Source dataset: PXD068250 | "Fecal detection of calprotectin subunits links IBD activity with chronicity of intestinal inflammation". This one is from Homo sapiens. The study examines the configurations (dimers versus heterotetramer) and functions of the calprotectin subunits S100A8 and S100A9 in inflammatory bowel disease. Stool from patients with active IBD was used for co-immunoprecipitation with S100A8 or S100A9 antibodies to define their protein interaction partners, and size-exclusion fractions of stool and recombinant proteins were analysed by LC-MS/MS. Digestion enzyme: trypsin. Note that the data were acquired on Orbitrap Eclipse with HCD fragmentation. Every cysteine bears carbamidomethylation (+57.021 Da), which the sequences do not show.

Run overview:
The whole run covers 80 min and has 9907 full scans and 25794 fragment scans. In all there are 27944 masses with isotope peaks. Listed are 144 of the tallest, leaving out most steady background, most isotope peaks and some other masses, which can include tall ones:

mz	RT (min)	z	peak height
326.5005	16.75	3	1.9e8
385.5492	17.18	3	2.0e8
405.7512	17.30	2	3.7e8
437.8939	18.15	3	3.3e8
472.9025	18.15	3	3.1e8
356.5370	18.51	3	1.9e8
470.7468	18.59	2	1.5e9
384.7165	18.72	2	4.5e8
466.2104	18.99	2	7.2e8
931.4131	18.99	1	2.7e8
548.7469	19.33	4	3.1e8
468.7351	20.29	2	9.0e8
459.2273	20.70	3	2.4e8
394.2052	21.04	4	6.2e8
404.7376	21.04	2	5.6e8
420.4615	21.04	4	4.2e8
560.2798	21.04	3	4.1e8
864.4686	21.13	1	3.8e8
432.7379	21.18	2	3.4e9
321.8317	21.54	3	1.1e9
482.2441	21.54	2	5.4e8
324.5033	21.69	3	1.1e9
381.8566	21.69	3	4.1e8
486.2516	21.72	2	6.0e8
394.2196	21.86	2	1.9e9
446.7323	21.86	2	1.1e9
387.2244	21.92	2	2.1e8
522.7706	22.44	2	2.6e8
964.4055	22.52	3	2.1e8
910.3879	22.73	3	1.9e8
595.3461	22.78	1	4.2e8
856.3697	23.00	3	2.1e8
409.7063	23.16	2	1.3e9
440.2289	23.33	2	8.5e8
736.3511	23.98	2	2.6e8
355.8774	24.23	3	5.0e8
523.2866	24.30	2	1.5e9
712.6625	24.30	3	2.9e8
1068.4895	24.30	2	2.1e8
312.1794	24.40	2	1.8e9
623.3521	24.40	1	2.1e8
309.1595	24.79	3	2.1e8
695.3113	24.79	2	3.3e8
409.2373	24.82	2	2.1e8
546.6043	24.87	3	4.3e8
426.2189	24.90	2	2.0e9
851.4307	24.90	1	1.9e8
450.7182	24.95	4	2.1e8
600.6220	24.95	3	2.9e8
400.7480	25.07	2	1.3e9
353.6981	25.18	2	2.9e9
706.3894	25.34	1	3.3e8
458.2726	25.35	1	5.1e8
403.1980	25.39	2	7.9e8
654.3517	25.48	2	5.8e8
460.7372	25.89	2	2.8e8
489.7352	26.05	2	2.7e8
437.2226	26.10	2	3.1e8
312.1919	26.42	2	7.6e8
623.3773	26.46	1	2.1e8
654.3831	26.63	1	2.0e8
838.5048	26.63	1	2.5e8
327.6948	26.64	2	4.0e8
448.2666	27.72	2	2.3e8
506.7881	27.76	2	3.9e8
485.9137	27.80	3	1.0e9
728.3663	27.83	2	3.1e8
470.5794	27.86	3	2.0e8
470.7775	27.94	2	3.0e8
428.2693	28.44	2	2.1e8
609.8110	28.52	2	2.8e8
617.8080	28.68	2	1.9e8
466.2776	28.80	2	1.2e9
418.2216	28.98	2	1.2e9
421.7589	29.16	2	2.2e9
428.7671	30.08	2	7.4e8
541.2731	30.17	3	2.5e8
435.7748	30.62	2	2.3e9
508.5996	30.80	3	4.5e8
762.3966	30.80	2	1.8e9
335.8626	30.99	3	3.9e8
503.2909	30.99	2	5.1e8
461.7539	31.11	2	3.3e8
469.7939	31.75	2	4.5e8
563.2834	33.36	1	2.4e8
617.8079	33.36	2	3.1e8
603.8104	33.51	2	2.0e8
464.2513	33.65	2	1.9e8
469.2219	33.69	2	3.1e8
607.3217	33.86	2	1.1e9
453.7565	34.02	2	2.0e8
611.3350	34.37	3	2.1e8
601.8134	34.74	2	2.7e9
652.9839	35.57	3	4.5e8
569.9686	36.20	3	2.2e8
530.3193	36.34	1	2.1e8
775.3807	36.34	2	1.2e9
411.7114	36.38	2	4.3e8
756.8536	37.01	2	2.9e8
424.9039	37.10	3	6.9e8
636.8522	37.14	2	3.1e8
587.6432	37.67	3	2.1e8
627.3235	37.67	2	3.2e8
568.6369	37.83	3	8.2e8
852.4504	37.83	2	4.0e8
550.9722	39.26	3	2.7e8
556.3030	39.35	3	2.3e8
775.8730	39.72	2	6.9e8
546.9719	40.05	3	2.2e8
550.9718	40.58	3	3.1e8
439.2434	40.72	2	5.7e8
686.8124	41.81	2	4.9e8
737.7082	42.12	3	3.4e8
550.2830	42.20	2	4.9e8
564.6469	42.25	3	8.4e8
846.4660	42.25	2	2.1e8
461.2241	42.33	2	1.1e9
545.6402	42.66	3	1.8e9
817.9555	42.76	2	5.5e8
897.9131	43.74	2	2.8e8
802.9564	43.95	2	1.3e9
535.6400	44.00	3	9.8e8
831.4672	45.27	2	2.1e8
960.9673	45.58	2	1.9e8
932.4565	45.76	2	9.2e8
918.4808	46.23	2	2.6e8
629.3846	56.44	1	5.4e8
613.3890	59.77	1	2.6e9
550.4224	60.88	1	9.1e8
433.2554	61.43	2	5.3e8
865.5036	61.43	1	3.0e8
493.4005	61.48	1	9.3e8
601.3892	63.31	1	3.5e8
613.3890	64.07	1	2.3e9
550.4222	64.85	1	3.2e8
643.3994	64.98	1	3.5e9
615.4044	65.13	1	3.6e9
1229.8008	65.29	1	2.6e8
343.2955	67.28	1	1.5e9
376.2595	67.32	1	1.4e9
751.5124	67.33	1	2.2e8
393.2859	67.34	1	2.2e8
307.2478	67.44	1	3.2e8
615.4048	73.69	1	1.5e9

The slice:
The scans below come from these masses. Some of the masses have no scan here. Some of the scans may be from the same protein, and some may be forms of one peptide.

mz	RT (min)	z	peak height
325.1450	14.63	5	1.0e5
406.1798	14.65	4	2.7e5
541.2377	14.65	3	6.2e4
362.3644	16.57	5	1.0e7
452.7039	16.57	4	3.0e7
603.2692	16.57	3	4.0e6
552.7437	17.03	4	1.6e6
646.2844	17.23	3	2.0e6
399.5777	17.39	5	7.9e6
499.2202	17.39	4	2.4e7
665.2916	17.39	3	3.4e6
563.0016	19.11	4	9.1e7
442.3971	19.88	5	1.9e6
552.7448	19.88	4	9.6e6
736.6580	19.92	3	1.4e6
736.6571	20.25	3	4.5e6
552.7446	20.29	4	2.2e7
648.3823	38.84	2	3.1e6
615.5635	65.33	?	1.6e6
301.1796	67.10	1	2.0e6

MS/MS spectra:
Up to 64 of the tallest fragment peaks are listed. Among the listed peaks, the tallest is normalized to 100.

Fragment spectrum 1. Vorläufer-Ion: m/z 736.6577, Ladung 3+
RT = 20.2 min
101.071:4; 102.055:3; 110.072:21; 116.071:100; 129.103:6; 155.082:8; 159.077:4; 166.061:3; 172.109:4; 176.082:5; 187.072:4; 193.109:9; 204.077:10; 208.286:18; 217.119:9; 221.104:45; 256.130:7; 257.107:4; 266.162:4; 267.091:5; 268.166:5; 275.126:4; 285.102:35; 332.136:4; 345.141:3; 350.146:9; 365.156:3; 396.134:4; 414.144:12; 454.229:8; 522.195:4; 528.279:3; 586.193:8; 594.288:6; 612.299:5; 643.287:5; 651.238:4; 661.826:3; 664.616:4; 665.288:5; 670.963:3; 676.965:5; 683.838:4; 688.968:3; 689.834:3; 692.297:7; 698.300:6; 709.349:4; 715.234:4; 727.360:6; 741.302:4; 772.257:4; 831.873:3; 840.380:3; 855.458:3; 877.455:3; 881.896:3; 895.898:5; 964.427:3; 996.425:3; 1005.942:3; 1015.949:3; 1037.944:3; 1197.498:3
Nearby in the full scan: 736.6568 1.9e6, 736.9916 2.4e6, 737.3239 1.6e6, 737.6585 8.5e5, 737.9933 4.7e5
Proposed peptide: M[+15.9949]HEGDEGP[+15.9949]GHHHKPGLGEGTP, 30%
Fragment ions:
y1: 116.071
b2-CH4SO: 221.104
b2: 285.102
imm(H): 110.072
b3: 414.144
y2: 217.119
b3-CH4SO: 350.146
b5: 586.193
internal PG: 155.082
internal PGLGE: 454.229
y3-H2O: 256.130
y8: 727.360
internal PGL: 268.166
y7-H2O: 612.299
b2-H2O: 267.091
b6: 715.234
internal HK: 266.162
internal GT: 159.077
internal EG: 187.072
y8-H2O: 709.349
b6-CH4SO: 651.238
b5-CH4SO: 522.195
internal HH: 275.126
a2: 257.107
b3-H2O: 396.134
b7: 772.257
b13^2: 741.302
imm(E): 102.055
b20-H2O^2: 1037.944
b19^2: 996.425
internal GEGT: 345.141
internal GP[+15.9949]GH: 365.156
y9: 855.458

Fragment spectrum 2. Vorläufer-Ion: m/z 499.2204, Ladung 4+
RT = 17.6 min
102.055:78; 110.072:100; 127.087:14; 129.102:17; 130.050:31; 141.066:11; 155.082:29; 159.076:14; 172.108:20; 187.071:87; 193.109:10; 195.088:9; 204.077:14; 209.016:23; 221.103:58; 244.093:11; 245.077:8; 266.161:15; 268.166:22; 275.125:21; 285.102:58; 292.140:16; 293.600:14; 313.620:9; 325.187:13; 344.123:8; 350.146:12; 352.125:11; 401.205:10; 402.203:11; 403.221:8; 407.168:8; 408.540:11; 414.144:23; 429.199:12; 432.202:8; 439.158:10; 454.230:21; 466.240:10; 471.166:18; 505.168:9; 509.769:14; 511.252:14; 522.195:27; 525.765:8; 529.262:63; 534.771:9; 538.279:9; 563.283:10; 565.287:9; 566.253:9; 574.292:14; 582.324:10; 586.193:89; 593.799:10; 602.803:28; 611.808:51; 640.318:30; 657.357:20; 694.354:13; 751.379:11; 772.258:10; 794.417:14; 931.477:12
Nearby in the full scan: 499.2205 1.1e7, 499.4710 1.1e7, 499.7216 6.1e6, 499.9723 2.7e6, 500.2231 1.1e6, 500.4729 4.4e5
Proposed peptide: M[+15.9949]HEGDEGPGHHHKPGLGEG, 90%; MH[+15.9949]EGDEGPGHHHKPGLGEG, 5%
Too few site-determining ions to place the modification firmly.
Fragment ions (first sequence):
imm(H): 110.072
b5: 586.193
y2-H2O: 187.071
imm(E): 102.055
y6: 529.262
b2-CH4SO: 221.103
b2: 285.102
y12^2: 611.808
y13^2: 640.318
internal GP: 155.082
y12-H2O^2: 602.803
b5-CH4SO: 522.195
b3: 414.144
internal PGL: 268.166
internal PGLGE: 454.230
internal HH: 275.125
y7: 657.357
b4: 471.166
internal PGH: 292.140
internal HK: 266.161
y8: 794.417
b5^2: 293.600
y6-H2O: 511.252
internal GP-CO: 127.087
internal PGHHHK: 694.354
internal PGLG: 325.187
b3-CH4SO: 350.146
internal PGHH: 429.199
y9: 931.477
y3-H2O: 244.093
y9^2: 466.240
internal HEGD: 439.158
y11^2: 563.283
b7: 772.258
y10^2: 534.771
internal GH: 195.088
y10-H2O^2: 525.765
internal DE: 245.077
b4-CH4SO: 407.168
internal HHK: 403.221

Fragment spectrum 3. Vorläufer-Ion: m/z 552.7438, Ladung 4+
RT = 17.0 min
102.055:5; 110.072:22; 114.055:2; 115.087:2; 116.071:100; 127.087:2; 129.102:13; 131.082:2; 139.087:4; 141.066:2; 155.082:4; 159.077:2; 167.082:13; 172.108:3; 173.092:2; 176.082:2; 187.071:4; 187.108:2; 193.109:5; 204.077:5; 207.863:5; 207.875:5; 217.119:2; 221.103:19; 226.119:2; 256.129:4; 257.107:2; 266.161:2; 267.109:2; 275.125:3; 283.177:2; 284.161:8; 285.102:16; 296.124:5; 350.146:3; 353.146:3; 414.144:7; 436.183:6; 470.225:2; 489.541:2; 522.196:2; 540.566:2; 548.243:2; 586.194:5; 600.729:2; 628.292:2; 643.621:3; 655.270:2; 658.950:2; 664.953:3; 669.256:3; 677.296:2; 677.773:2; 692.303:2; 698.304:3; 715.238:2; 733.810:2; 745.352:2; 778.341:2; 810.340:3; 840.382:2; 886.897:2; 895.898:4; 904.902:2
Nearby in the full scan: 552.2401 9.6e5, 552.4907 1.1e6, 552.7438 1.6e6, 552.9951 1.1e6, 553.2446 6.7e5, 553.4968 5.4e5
Proposed peptide: not identified

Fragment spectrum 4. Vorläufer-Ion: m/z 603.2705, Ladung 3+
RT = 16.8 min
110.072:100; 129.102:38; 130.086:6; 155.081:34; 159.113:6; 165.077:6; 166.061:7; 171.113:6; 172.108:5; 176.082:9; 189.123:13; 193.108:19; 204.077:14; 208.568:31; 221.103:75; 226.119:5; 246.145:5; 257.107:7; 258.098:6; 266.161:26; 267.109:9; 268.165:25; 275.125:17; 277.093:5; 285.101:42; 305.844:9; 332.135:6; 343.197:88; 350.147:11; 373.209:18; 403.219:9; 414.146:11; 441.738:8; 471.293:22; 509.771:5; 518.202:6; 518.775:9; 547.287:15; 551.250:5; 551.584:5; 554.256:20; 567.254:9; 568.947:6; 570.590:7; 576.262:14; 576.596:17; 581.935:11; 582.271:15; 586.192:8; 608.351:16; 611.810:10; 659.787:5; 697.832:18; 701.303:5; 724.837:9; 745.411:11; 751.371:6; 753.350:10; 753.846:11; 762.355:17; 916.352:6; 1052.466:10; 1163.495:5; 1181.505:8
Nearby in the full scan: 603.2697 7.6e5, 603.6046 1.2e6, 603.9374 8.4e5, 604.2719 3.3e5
Against scan 2, this peptide measures about 186.06 Da lighter. Recurring here: scan 2's b2, b3 and b5. Shifted by that mass, divided by the ion's charge: that scan's y6 to 343.197 (y4 here), y7 to 471.293 (y5 here), y8 to 608.351 (y6 here), y9 to 745.411 (y7 here), y9^2 to 373.209 (y7^2 here).
Proposed peptide: M[+15.9949]HEGDEGPGHHHKPGLG, 90%; MH[+15.9949]EGDEGPGHHHKPGLG, 10%
Too few site-determining ions to place the modification firmly.
Fragment ions (first sequence):
imm(H): 110.072
y4: 343.197
b2-CH4SO: 221.103
b2: 285.101
internal GP: 155.081
internal HK: 266.161
internal PGL: 268.165
y5: 471.293
y16^3: 554.256
y7^2: 373.209
y14^2: 697.832
internal HH: 275.125
y15^2: 762.355
y6: 608.351
parent-CH4SO^3 13C: 582.271
y11^2: 547.287
y2: 189.123
b3: 414.146
parent-CH4SO^3: 581.935
y15-NH3^2: 753.846
y7: 745.411
b3-CH4SO: 350.147
y12^2: 611.810
y15-H2O^2: 753.350
y10^2: 518.775
internal HHK: 403.219
internal HE: 267.109
y8^2: 441.738
b5: 586.192
a2: 257.107
y2-H2O: 171.113
y3: 246.145

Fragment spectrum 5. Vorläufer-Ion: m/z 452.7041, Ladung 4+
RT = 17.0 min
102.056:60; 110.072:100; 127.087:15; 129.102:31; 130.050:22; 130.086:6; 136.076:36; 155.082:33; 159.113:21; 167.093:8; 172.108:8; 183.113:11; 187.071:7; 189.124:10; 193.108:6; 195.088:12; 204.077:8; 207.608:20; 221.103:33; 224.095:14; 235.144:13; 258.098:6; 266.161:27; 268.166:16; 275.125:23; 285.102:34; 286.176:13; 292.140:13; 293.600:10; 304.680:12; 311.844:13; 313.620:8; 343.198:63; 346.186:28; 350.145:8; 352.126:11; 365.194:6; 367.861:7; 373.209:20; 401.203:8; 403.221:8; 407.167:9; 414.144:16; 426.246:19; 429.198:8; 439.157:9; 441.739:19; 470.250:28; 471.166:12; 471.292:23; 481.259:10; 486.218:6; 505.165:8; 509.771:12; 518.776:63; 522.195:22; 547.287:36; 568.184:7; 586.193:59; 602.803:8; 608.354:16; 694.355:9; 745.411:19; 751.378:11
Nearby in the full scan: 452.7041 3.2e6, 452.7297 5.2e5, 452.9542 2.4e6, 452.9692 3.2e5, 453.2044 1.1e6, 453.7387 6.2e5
Same neutral mass as scan 4, in a different charge state and at about the same time. Shared peaks include scan 4's y4, y5, y6, y7, y7^2, y8^2, y10^2 and y11^2.
Proposed peptide: M[+15.9949]HEGDEGPGHHHKPGLG, 95%
Fragment ions:
imm(H): 110.072
y4: 343.198
y10^2: 518.776
imm(E): 102.056
b5: 586.193
y11^2: 547.287
b2: 285.102
internal GP: 155.082
b2-CH4SO: 221.103
y10^3: 346.186
y9^2: 470.250
internal HK: 266.161
internal HH: 275.125
y5: 471.292
b5-CH4SO: 522.195
y7^2: 373.209
y7: 745.411
y8^2: 441.739
internal PGL: 268.166
y6: 608.354
b3: 414.144
internal GP-CO: 127.087
internal PGH: 292.140
internal GH: 195.088
b4: 471.166
y6^2: 304.680
b5^2: 293.600
y2: 189.124
internal HEGD: 439.157
b4-CH4SO: 407.167
internal PGHHHK: 694.355
b3-CH4SO: 350.145
internal HHK: 403.221
internal GH-CO: 167.093
y12-H2O^2: 602.803
internal PGHH: 429.198
b5-H2O: 568.184
internal EG: 187.071
y11^3: 365.194

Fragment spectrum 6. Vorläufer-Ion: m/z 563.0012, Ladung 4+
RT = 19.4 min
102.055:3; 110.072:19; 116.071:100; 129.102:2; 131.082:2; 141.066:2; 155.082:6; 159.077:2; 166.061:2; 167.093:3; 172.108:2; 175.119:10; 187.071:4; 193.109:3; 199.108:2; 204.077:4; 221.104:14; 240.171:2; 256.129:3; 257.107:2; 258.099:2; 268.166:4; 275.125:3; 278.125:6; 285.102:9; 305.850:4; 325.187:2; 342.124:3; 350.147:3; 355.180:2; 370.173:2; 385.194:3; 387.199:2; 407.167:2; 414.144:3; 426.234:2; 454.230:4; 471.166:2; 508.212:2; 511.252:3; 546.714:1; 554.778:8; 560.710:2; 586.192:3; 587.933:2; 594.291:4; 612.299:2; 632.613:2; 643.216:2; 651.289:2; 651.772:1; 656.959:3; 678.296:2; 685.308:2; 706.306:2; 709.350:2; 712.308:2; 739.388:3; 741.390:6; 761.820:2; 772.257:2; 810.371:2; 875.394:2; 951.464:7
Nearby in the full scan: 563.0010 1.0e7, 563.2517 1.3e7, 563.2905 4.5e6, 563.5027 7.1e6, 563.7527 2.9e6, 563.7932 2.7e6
Proposed peptide: no peptide assigned

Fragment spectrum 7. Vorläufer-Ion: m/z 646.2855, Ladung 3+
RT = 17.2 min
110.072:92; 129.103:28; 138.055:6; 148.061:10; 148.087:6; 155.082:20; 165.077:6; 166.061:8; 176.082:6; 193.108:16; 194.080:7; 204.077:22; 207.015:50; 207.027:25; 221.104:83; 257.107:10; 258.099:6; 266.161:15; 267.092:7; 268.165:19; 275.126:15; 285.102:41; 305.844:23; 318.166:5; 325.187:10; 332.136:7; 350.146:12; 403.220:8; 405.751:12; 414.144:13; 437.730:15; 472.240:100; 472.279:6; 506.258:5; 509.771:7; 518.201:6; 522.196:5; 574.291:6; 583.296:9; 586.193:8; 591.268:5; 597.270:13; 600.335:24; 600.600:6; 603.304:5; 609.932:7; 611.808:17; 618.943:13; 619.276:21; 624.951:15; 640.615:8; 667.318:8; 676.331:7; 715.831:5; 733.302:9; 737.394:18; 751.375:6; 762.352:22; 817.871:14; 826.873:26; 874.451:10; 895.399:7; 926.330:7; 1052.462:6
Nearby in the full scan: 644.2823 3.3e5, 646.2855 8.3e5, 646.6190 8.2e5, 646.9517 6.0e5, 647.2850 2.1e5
Compared with scan 2, the neutral mass is about 57.02 Da lighter. Shared peaks include that scan's b2, b3 and b5. Moved by the same mass, divided by the ion's charge: scan 2's y6 to 472.240 (y5 here), y7 to 600.335 (y6 here), y8 to 737.394 (y7 here), y9 to 874.451 (y8 here), y9^2 to 437.730 (y8^2 here).
Proposed peptide: M[+15.9949]HEGDEGPGHHHKPGLGE, 80%; MH[+15.9949]EGDEGPGHHHKPGLGE, 15%
Too few site-determining ions to place the modification firmly.
Fragment ions (first sequence):
y5: 472.240
imm(H): 110.072
b2-CH4SO: 221.104
b2: 285.102
y16^2: 826.873
y6: 600.335
y15^2: 762.352
internal GP: 155.082
internal PGL: 268.165
y7: 737.394
y12^2: 611.808
internal HK: 266.161
internal HH: 275.126
parent-CH4SO^3: 624.951
y8^2: 437.730
y16-H2O^2: 817.871
b3: 414.144
y17^3: 597.270
b3-CH4SO: 350.146
internal PGLG: 325.187
y8: 874.451
y1: 148.061
a2: 257.107
y11^2: 583.296
b13^2: 733.302
b5: 586.193
internal HHK: 403.220
y13-H2O^2: 667.318
y13^2: 676.331
b9: 926.330
b17^2: 895.399
b2-H2O: 267.092
y11-H2O^2: 574.291
y9^2: 506.258
b5-CH4SO: 522.196
y3: 318.166

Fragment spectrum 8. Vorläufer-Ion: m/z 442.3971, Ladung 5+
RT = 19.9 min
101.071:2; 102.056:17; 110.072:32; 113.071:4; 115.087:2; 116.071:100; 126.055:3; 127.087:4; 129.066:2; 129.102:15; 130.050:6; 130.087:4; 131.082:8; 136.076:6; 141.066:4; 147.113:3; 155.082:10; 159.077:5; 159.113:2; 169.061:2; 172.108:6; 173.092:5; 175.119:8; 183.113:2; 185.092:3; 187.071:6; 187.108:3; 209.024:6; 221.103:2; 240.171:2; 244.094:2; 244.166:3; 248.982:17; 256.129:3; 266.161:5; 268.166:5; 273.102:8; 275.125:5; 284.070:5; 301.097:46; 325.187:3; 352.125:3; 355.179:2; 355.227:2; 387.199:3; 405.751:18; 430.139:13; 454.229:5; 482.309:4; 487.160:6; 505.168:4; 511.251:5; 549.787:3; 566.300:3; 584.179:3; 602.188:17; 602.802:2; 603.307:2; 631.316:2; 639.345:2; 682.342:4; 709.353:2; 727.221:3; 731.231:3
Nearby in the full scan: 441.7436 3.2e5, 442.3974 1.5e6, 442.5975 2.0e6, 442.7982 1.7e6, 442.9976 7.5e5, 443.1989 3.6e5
Proposed peptide: M[+15.9949]H[+15.9949]EGDEGPGHHHKPGLGEGTP, 40%
Fragment ions:
y1: 116.071
b2: 301.097
imm(H): 110.072
imm(E): 102.056
b5: 602.188
b3: 430.139
internal GP: 155.082
a2: 273.102
internal GT-CO: 131.082
internal EG: 187.071
b4: 487.160
internal HH: 275.125
internal PGL: 268.166
internal PGLGE: 454.229
internal HK: 266.161
internal PGLGEG: 511.251
internal GT: 159.077
internal GP-CO: 127.087
internal GT-H2O: 141.066
b5-H2O: 584.179
y3-H2O: 256.129
b6: 731.231
internal PGLG: 325.187
y8-H2O: 709.353
internal EG-H2O: 169.061
internal GEG: 244.094

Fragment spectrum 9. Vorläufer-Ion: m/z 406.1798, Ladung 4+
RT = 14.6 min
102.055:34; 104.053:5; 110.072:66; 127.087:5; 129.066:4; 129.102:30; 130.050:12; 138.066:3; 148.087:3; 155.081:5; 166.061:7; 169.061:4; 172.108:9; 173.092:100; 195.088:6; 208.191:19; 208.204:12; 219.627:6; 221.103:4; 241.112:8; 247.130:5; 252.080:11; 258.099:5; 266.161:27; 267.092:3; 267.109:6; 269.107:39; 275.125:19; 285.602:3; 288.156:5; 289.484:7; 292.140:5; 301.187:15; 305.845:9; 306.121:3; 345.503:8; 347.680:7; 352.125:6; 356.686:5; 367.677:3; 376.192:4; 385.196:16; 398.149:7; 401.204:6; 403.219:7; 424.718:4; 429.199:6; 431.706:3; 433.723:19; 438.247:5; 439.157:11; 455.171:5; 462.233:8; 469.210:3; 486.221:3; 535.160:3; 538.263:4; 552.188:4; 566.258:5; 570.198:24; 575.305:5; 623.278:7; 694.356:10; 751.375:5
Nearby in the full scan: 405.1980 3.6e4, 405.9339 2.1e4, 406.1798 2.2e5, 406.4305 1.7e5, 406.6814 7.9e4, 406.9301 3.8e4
Proposed peptide: MHEGDEGPGHHHKPG, 99%
Fragment ions:
y2: 173.092
imm(H): 110.072
b2: 269.107
imm(E): 102.055
internal HK: 266.161
b5: 570.198
y8^2: 433.723
internal HH: 275.125
y7^2: 385.196
y3: 301.187
internal HEGD: 439.157
internal PGHHHK: 694.356
a2: 241.112
y9^2: 462.233
internal HHK: 403.219
y8^3: 289.484
b3: 398.149
internal PGHH: 429.199
y4^2: 219.627
internal GH: 195.088
internal HE: 267.109
internal PGHHH: 566.258
imm(M): 104.053
y4: 438.247
internal PGH: 292.140
y5: 575.305
internal HH-CO: 247.130
b4: 455.171
y2-H2O: 155.081
y5^2: 288.156
y6^2: 356.686
b5-H2O: 552.188
b5^2: 285.602

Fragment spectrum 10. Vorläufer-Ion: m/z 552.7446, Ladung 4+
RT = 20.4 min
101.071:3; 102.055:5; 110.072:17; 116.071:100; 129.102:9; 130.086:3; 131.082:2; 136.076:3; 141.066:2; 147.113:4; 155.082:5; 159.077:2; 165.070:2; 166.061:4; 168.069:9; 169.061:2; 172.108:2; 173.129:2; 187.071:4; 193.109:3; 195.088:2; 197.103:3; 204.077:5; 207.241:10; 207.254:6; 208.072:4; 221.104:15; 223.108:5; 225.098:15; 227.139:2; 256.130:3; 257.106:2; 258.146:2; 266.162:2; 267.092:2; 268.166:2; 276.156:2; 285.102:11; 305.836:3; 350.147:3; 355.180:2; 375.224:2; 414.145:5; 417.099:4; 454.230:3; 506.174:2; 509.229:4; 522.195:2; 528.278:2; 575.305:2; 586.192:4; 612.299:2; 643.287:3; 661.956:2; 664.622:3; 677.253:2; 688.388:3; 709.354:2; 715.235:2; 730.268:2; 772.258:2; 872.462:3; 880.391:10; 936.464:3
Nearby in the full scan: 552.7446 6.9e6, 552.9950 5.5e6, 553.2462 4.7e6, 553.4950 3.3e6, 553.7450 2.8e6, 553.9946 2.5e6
Proposed peptide: M[+15.9949]HEGDEGP[+15.9949]GHHHKPGLGEGTP, 25%; MH[+15.9949]EGDEGP[+15.9949]GHHHKPGLGEGTP, 5%
Too few site-determining ions to place the modification firmly.
Fragment ions (first sequence):
y1: 116.071
imm(H): 110.072
b2-CH4SO: 221.104
b2: 285.102
imm(E): 102.055
b3: 414.145
internal PG: 155.082
b5: 586.192
internal EG: 187.071
internal PGLGE: 454.230
b3-CH4SO: 350.147
y3-H2O: 256.130
b19^3: 664.622
b7: 772.258
internal GT: 159.077
y8-H2O: 709.354
internal PGL: 268.166
y7-H2O: 612.299
b6: 715.235
internal GT-H2O: 141.066
internal GT-CO: 131.082
b12^2: 677.253
internal HK: 266.162
internal GH: 195.088
b2-H2O: 267.092
internal EG-H2O: 169.061
b5-CH4SO: 522.195
a2: 257.106

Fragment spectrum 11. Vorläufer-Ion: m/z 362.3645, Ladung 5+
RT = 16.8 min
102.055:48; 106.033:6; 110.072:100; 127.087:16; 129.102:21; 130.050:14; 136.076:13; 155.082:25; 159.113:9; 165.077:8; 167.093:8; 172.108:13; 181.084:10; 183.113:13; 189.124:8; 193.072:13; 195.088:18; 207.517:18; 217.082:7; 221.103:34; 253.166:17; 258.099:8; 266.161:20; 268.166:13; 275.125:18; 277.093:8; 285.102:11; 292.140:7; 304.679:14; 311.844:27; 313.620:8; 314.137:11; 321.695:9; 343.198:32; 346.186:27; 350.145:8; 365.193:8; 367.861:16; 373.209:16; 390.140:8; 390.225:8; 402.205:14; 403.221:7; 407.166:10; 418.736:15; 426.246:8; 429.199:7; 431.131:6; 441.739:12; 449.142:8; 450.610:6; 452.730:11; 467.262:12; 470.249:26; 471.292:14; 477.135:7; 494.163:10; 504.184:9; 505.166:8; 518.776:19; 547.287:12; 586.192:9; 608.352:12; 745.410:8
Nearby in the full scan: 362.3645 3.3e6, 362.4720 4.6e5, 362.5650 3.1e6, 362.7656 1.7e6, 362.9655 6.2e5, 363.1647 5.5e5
Same neutral mass as scan 5, in a different charge state and at about the same time. Shared peaks include that scan's y7, y7^2, y8^2, y9^2, y10^2, y10^3, y11^2 and y11^3.
Proposed peptide: M[+15.9949]HEGDEGPGHHHKPGLG, 95%; MH[+15.9949]EGDEGPGHHHKPGLG, 5%
Too few site-determining ions to place the modification firmly.
Fragment ions (first sequence):
imm(H): 110.072
imm(E): 102.055
b2-CH4SO: 221.103
y4: 343.198
y10^3: 346.186
y9^2: 470.249
y10^2: 518.776
y7^2: 373.209
y6^2: 304.679
y5: 471.292
internal PGL: 268.166
y8^2: 441.739
y11^2: 547.287
y6: 608.352
b2: 285.102
b4-CH4SO: 407.166
b5: 586.192
y7: 745.410
y11^3: 365.193
b3-CH4SO: 350.145
y2: 189.124
internal PGH: 292.140
internal HHK: 403.221
internal PGHH: 429.199

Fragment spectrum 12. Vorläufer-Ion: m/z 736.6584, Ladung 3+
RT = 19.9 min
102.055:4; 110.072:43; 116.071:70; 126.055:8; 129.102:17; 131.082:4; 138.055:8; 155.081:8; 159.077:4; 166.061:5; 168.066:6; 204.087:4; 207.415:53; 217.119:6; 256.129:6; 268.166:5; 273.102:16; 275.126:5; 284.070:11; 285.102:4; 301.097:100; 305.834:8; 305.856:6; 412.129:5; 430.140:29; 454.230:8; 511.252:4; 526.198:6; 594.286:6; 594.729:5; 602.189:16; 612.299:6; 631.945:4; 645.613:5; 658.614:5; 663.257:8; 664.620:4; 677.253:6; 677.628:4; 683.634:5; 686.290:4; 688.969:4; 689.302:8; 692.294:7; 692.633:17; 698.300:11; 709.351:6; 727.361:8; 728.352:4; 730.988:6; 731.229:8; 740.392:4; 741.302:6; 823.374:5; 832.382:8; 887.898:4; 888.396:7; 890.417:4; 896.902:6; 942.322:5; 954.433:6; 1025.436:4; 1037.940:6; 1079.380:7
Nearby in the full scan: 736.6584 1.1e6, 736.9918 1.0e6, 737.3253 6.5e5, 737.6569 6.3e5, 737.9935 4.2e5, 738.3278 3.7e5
Proposed peptide: M[+15.9949]H[+15.9949]EGDEGPGHHHKPGLGEGTP, 90%
Fragment ions:
b2: 301.097
y1: 116.071
imm(H): 110.072
b3: 430.140
b5: 602.189
a2: 273.102
internal GP: 155.081
y8: 727.361
internal PGLGE: 454.230
b6: 731.229
b10: 1079.380
y2: 217.119
b20-H2O^2: 1037.940
y7-H2O: 612.299
b12^2: 677.253
b13^2: 741.302
parent-NH3^3: 730.988
y19^2: 954.433
y8-H2O: 709.351
y3-H2O: 256.129
internal PGL: 268.166
internal HH: 275.126
b3-H2O: 412.129
b9: 942.322
internal PGLGEG: 511.252
imm(E): 102.055
internal GT: 159.077
internal GT-CO: 131.082

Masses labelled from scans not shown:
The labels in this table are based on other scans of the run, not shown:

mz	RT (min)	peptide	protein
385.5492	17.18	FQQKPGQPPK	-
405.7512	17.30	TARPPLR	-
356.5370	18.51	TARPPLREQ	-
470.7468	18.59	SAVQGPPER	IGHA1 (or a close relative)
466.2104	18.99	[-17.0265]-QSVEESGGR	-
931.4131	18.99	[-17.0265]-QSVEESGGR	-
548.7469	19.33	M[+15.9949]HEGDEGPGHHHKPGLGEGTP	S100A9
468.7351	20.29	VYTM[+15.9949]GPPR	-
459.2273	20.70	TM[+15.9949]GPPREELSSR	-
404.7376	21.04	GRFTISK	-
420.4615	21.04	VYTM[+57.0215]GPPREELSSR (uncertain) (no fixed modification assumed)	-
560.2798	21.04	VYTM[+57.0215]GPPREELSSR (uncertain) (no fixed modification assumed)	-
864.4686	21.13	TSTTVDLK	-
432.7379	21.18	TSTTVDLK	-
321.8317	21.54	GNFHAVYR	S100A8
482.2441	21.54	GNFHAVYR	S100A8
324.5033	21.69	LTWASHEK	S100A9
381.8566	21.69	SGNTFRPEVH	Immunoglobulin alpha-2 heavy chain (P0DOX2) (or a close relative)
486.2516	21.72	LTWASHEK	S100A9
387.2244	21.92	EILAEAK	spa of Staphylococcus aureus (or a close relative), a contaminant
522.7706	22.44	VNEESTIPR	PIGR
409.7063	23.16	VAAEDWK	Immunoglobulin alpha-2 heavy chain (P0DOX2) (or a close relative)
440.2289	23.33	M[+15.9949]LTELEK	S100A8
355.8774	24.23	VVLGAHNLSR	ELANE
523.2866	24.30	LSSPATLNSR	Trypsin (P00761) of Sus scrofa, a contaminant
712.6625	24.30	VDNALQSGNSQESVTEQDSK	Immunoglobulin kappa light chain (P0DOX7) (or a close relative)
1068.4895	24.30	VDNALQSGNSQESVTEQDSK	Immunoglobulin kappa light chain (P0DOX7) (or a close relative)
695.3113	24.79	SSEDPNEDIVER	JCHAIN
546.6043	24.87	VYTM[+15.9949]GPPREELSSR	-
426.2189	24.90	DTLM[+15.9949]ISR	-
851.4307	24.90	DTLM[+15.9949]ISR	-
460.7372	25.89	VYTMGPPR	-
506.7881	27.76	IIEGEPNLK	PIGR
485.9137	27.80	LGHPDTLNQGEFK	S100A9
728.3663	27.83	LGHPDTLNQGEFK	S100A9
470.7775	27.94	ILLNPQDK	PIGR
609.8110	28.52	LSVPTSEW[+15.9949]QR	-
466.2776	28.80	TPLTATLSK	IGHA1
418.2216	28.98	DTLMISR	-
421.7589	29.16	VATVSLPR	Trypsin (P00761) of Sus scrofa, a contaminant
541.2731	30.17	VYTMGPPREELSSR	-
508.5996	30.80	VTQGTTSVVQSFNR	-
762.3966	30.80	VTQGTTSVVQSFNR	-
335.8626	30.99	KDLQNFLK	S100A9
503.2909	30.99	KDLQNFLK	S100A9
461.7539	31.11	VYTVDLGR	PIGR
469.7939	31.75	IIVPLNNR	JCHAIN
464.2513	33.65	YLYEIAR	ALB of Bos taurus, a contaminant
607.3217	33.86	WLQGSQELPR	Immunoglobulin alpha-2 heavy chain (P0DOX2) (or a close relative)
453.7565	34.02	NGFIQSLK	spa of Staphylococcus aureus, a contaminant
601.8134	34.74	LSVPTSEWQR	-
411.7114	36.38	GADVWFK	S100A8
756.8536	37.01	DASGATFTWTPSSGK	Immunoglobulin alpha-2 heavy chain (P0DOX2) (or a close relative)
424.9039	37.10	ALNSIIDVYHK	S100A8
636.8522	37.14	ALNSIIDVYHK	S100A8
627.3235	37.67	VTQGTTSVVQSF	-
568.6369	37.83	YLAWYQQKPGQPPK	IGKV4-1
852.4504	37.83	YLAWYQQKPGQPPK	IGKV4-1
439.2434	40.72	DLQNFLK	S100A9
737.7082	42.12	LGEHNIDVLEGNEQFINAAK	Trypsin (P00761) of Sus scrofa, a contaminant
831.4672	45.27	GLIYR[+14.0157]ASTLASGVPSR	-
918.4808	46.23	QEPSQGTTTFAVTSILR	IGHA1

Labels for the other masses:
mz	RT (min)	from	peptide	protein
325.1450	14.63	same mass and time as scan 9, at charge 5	MHEGDEGPGHHHKPG	S100A9
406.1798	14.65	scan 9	MHEGDEGPGHHHKPG	S100A9
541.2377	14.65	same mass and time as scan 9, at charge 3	MHEGDEGPGHHHKPG	S100A9
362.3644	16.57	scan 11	M[+15.9949]HEGDEGPGHHHKPGLG (site uncertain)	S100A9
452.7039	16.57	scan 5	M[+15.9949]HEGDEGPGHHHKPGLG	S100A9
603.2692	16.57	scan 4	M[+15.9949]HEGDEGPGHHHKPGLG (site uncertain)	S100A9
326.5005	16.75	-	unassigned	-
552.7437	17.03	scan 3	unassigned	-
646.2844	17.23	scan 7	M[+15.9949]HEGDEGPGHHHKPGLGE (site uncertain)	S100A9
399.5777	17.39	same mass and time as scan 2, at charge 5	M[+15.9949]HEGDEGPGHHHKPGLGEG (site uncertain)	S100A9
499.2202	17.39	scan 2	M[+15.9949]HEGDEGPGHHHKPGLGEG (site uncertain)	S100A9
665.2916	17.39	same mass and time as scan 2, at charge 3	M[+15.9949]HEGDEGPGHHHKPGLGEG (site uncertain)	S100A9
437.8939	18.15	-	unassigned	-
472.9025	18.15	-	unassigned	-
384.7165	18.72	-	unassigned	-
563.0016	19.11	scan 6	unassigned	-
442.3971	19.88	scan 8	M[+15.9949]H[+15.9949]EGDEGPGHHHKPGLGEGTP (only a guess)	S100A9, if the peptide is right
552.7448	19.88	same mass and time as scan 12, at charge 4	M[+15.9949]H[+15.9949]EGDEGPGHHHKPGLGEGTP	S100A9
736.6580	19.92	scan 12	M[+15.9949]H[+15.9949]EGDEGPGHHHKPGLGEGTP	S100A9
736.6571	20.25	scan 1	M[+15.9949]HEGDEGP[+15.9949]GHHHKPGLGEGTP (only a guess)	S100A9, if the peptide is right
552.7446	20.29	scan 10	M[+15.9949]HEGDEGP[+15.9949]GHHHKPGLGEGTP (only a guess)	S100A9, if the peptide is right
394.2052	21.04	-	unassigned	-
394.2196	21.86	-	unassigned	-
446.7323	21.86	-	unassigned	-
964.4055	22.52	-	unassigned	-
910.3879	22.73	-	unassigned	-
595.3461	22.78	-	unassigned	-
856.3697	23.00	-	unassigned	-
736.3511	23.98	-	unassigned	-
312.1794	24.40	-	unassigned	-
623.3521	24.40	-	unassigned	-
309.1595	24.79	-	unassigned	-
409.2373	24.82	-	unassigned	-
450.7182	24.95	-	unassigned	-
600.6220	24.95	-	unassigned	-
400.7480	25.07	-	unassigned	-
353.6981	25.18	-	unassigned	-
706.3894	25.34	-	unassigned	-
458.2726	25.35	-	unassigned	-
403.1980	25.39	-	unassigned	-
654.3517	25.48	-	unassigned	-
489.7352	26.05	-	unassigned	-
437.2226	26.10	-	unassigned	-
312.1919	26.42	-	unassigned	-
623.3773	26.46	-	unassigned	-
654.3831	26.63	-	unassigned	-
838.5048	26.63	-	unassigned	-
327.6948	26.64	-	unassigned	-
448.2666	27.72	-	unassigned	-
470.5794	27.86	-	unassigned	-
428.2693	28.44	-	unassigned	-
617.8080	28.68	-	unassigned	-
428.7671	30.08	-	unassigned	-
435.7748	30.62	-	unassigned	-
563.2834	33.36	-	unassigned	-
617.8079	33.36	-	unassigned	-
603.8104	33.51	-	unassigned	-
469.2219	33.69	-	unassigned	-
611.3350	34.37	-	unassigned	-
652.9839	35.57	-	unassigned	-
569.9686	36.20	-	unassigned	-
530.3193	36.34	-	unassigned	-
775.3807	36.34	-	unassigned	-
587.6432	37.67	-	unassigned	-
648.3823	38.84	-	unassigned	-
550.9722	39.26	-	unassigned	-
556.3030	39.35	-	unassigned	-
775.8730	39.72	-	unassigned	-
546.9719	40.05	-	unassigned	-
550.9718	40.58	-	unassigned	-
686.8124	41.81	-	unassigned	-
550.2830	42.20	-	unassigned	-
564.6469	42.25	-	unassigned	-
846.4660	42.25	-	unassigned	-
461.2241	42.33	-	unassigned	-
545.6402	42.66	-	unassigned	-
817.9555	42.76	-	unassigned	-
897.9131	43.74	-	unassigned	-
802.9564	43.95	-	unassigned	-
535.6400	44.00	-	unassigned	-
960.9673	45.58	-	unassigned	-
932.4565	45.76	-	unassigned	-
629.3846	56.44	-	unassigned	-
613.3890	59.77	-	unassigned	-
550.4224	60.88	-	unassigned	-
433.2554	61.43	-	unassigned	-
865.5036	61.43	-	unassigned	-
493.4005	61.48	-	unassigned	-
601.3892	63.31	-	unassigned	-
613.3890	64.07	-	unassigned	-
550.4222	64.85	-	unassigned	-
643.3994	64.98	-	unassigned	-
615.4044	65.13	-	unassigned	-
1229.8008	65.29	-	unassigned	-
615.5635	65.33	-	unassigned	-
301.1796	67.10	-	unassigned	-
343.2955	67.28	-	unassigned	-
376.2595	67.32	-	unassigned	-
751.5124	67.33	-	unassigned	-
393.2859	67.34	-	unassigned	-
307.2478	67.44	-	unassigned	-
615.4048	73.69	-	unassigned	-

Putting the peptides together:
- Scans 2, 4, 5, 7, 9, 11 and 12: 5 peptides of Protein S100-A9 (S100A9, P06702). These scans cover residues 94-114 of its 114 residues. Scans 1, 8 and 10 may belong here too.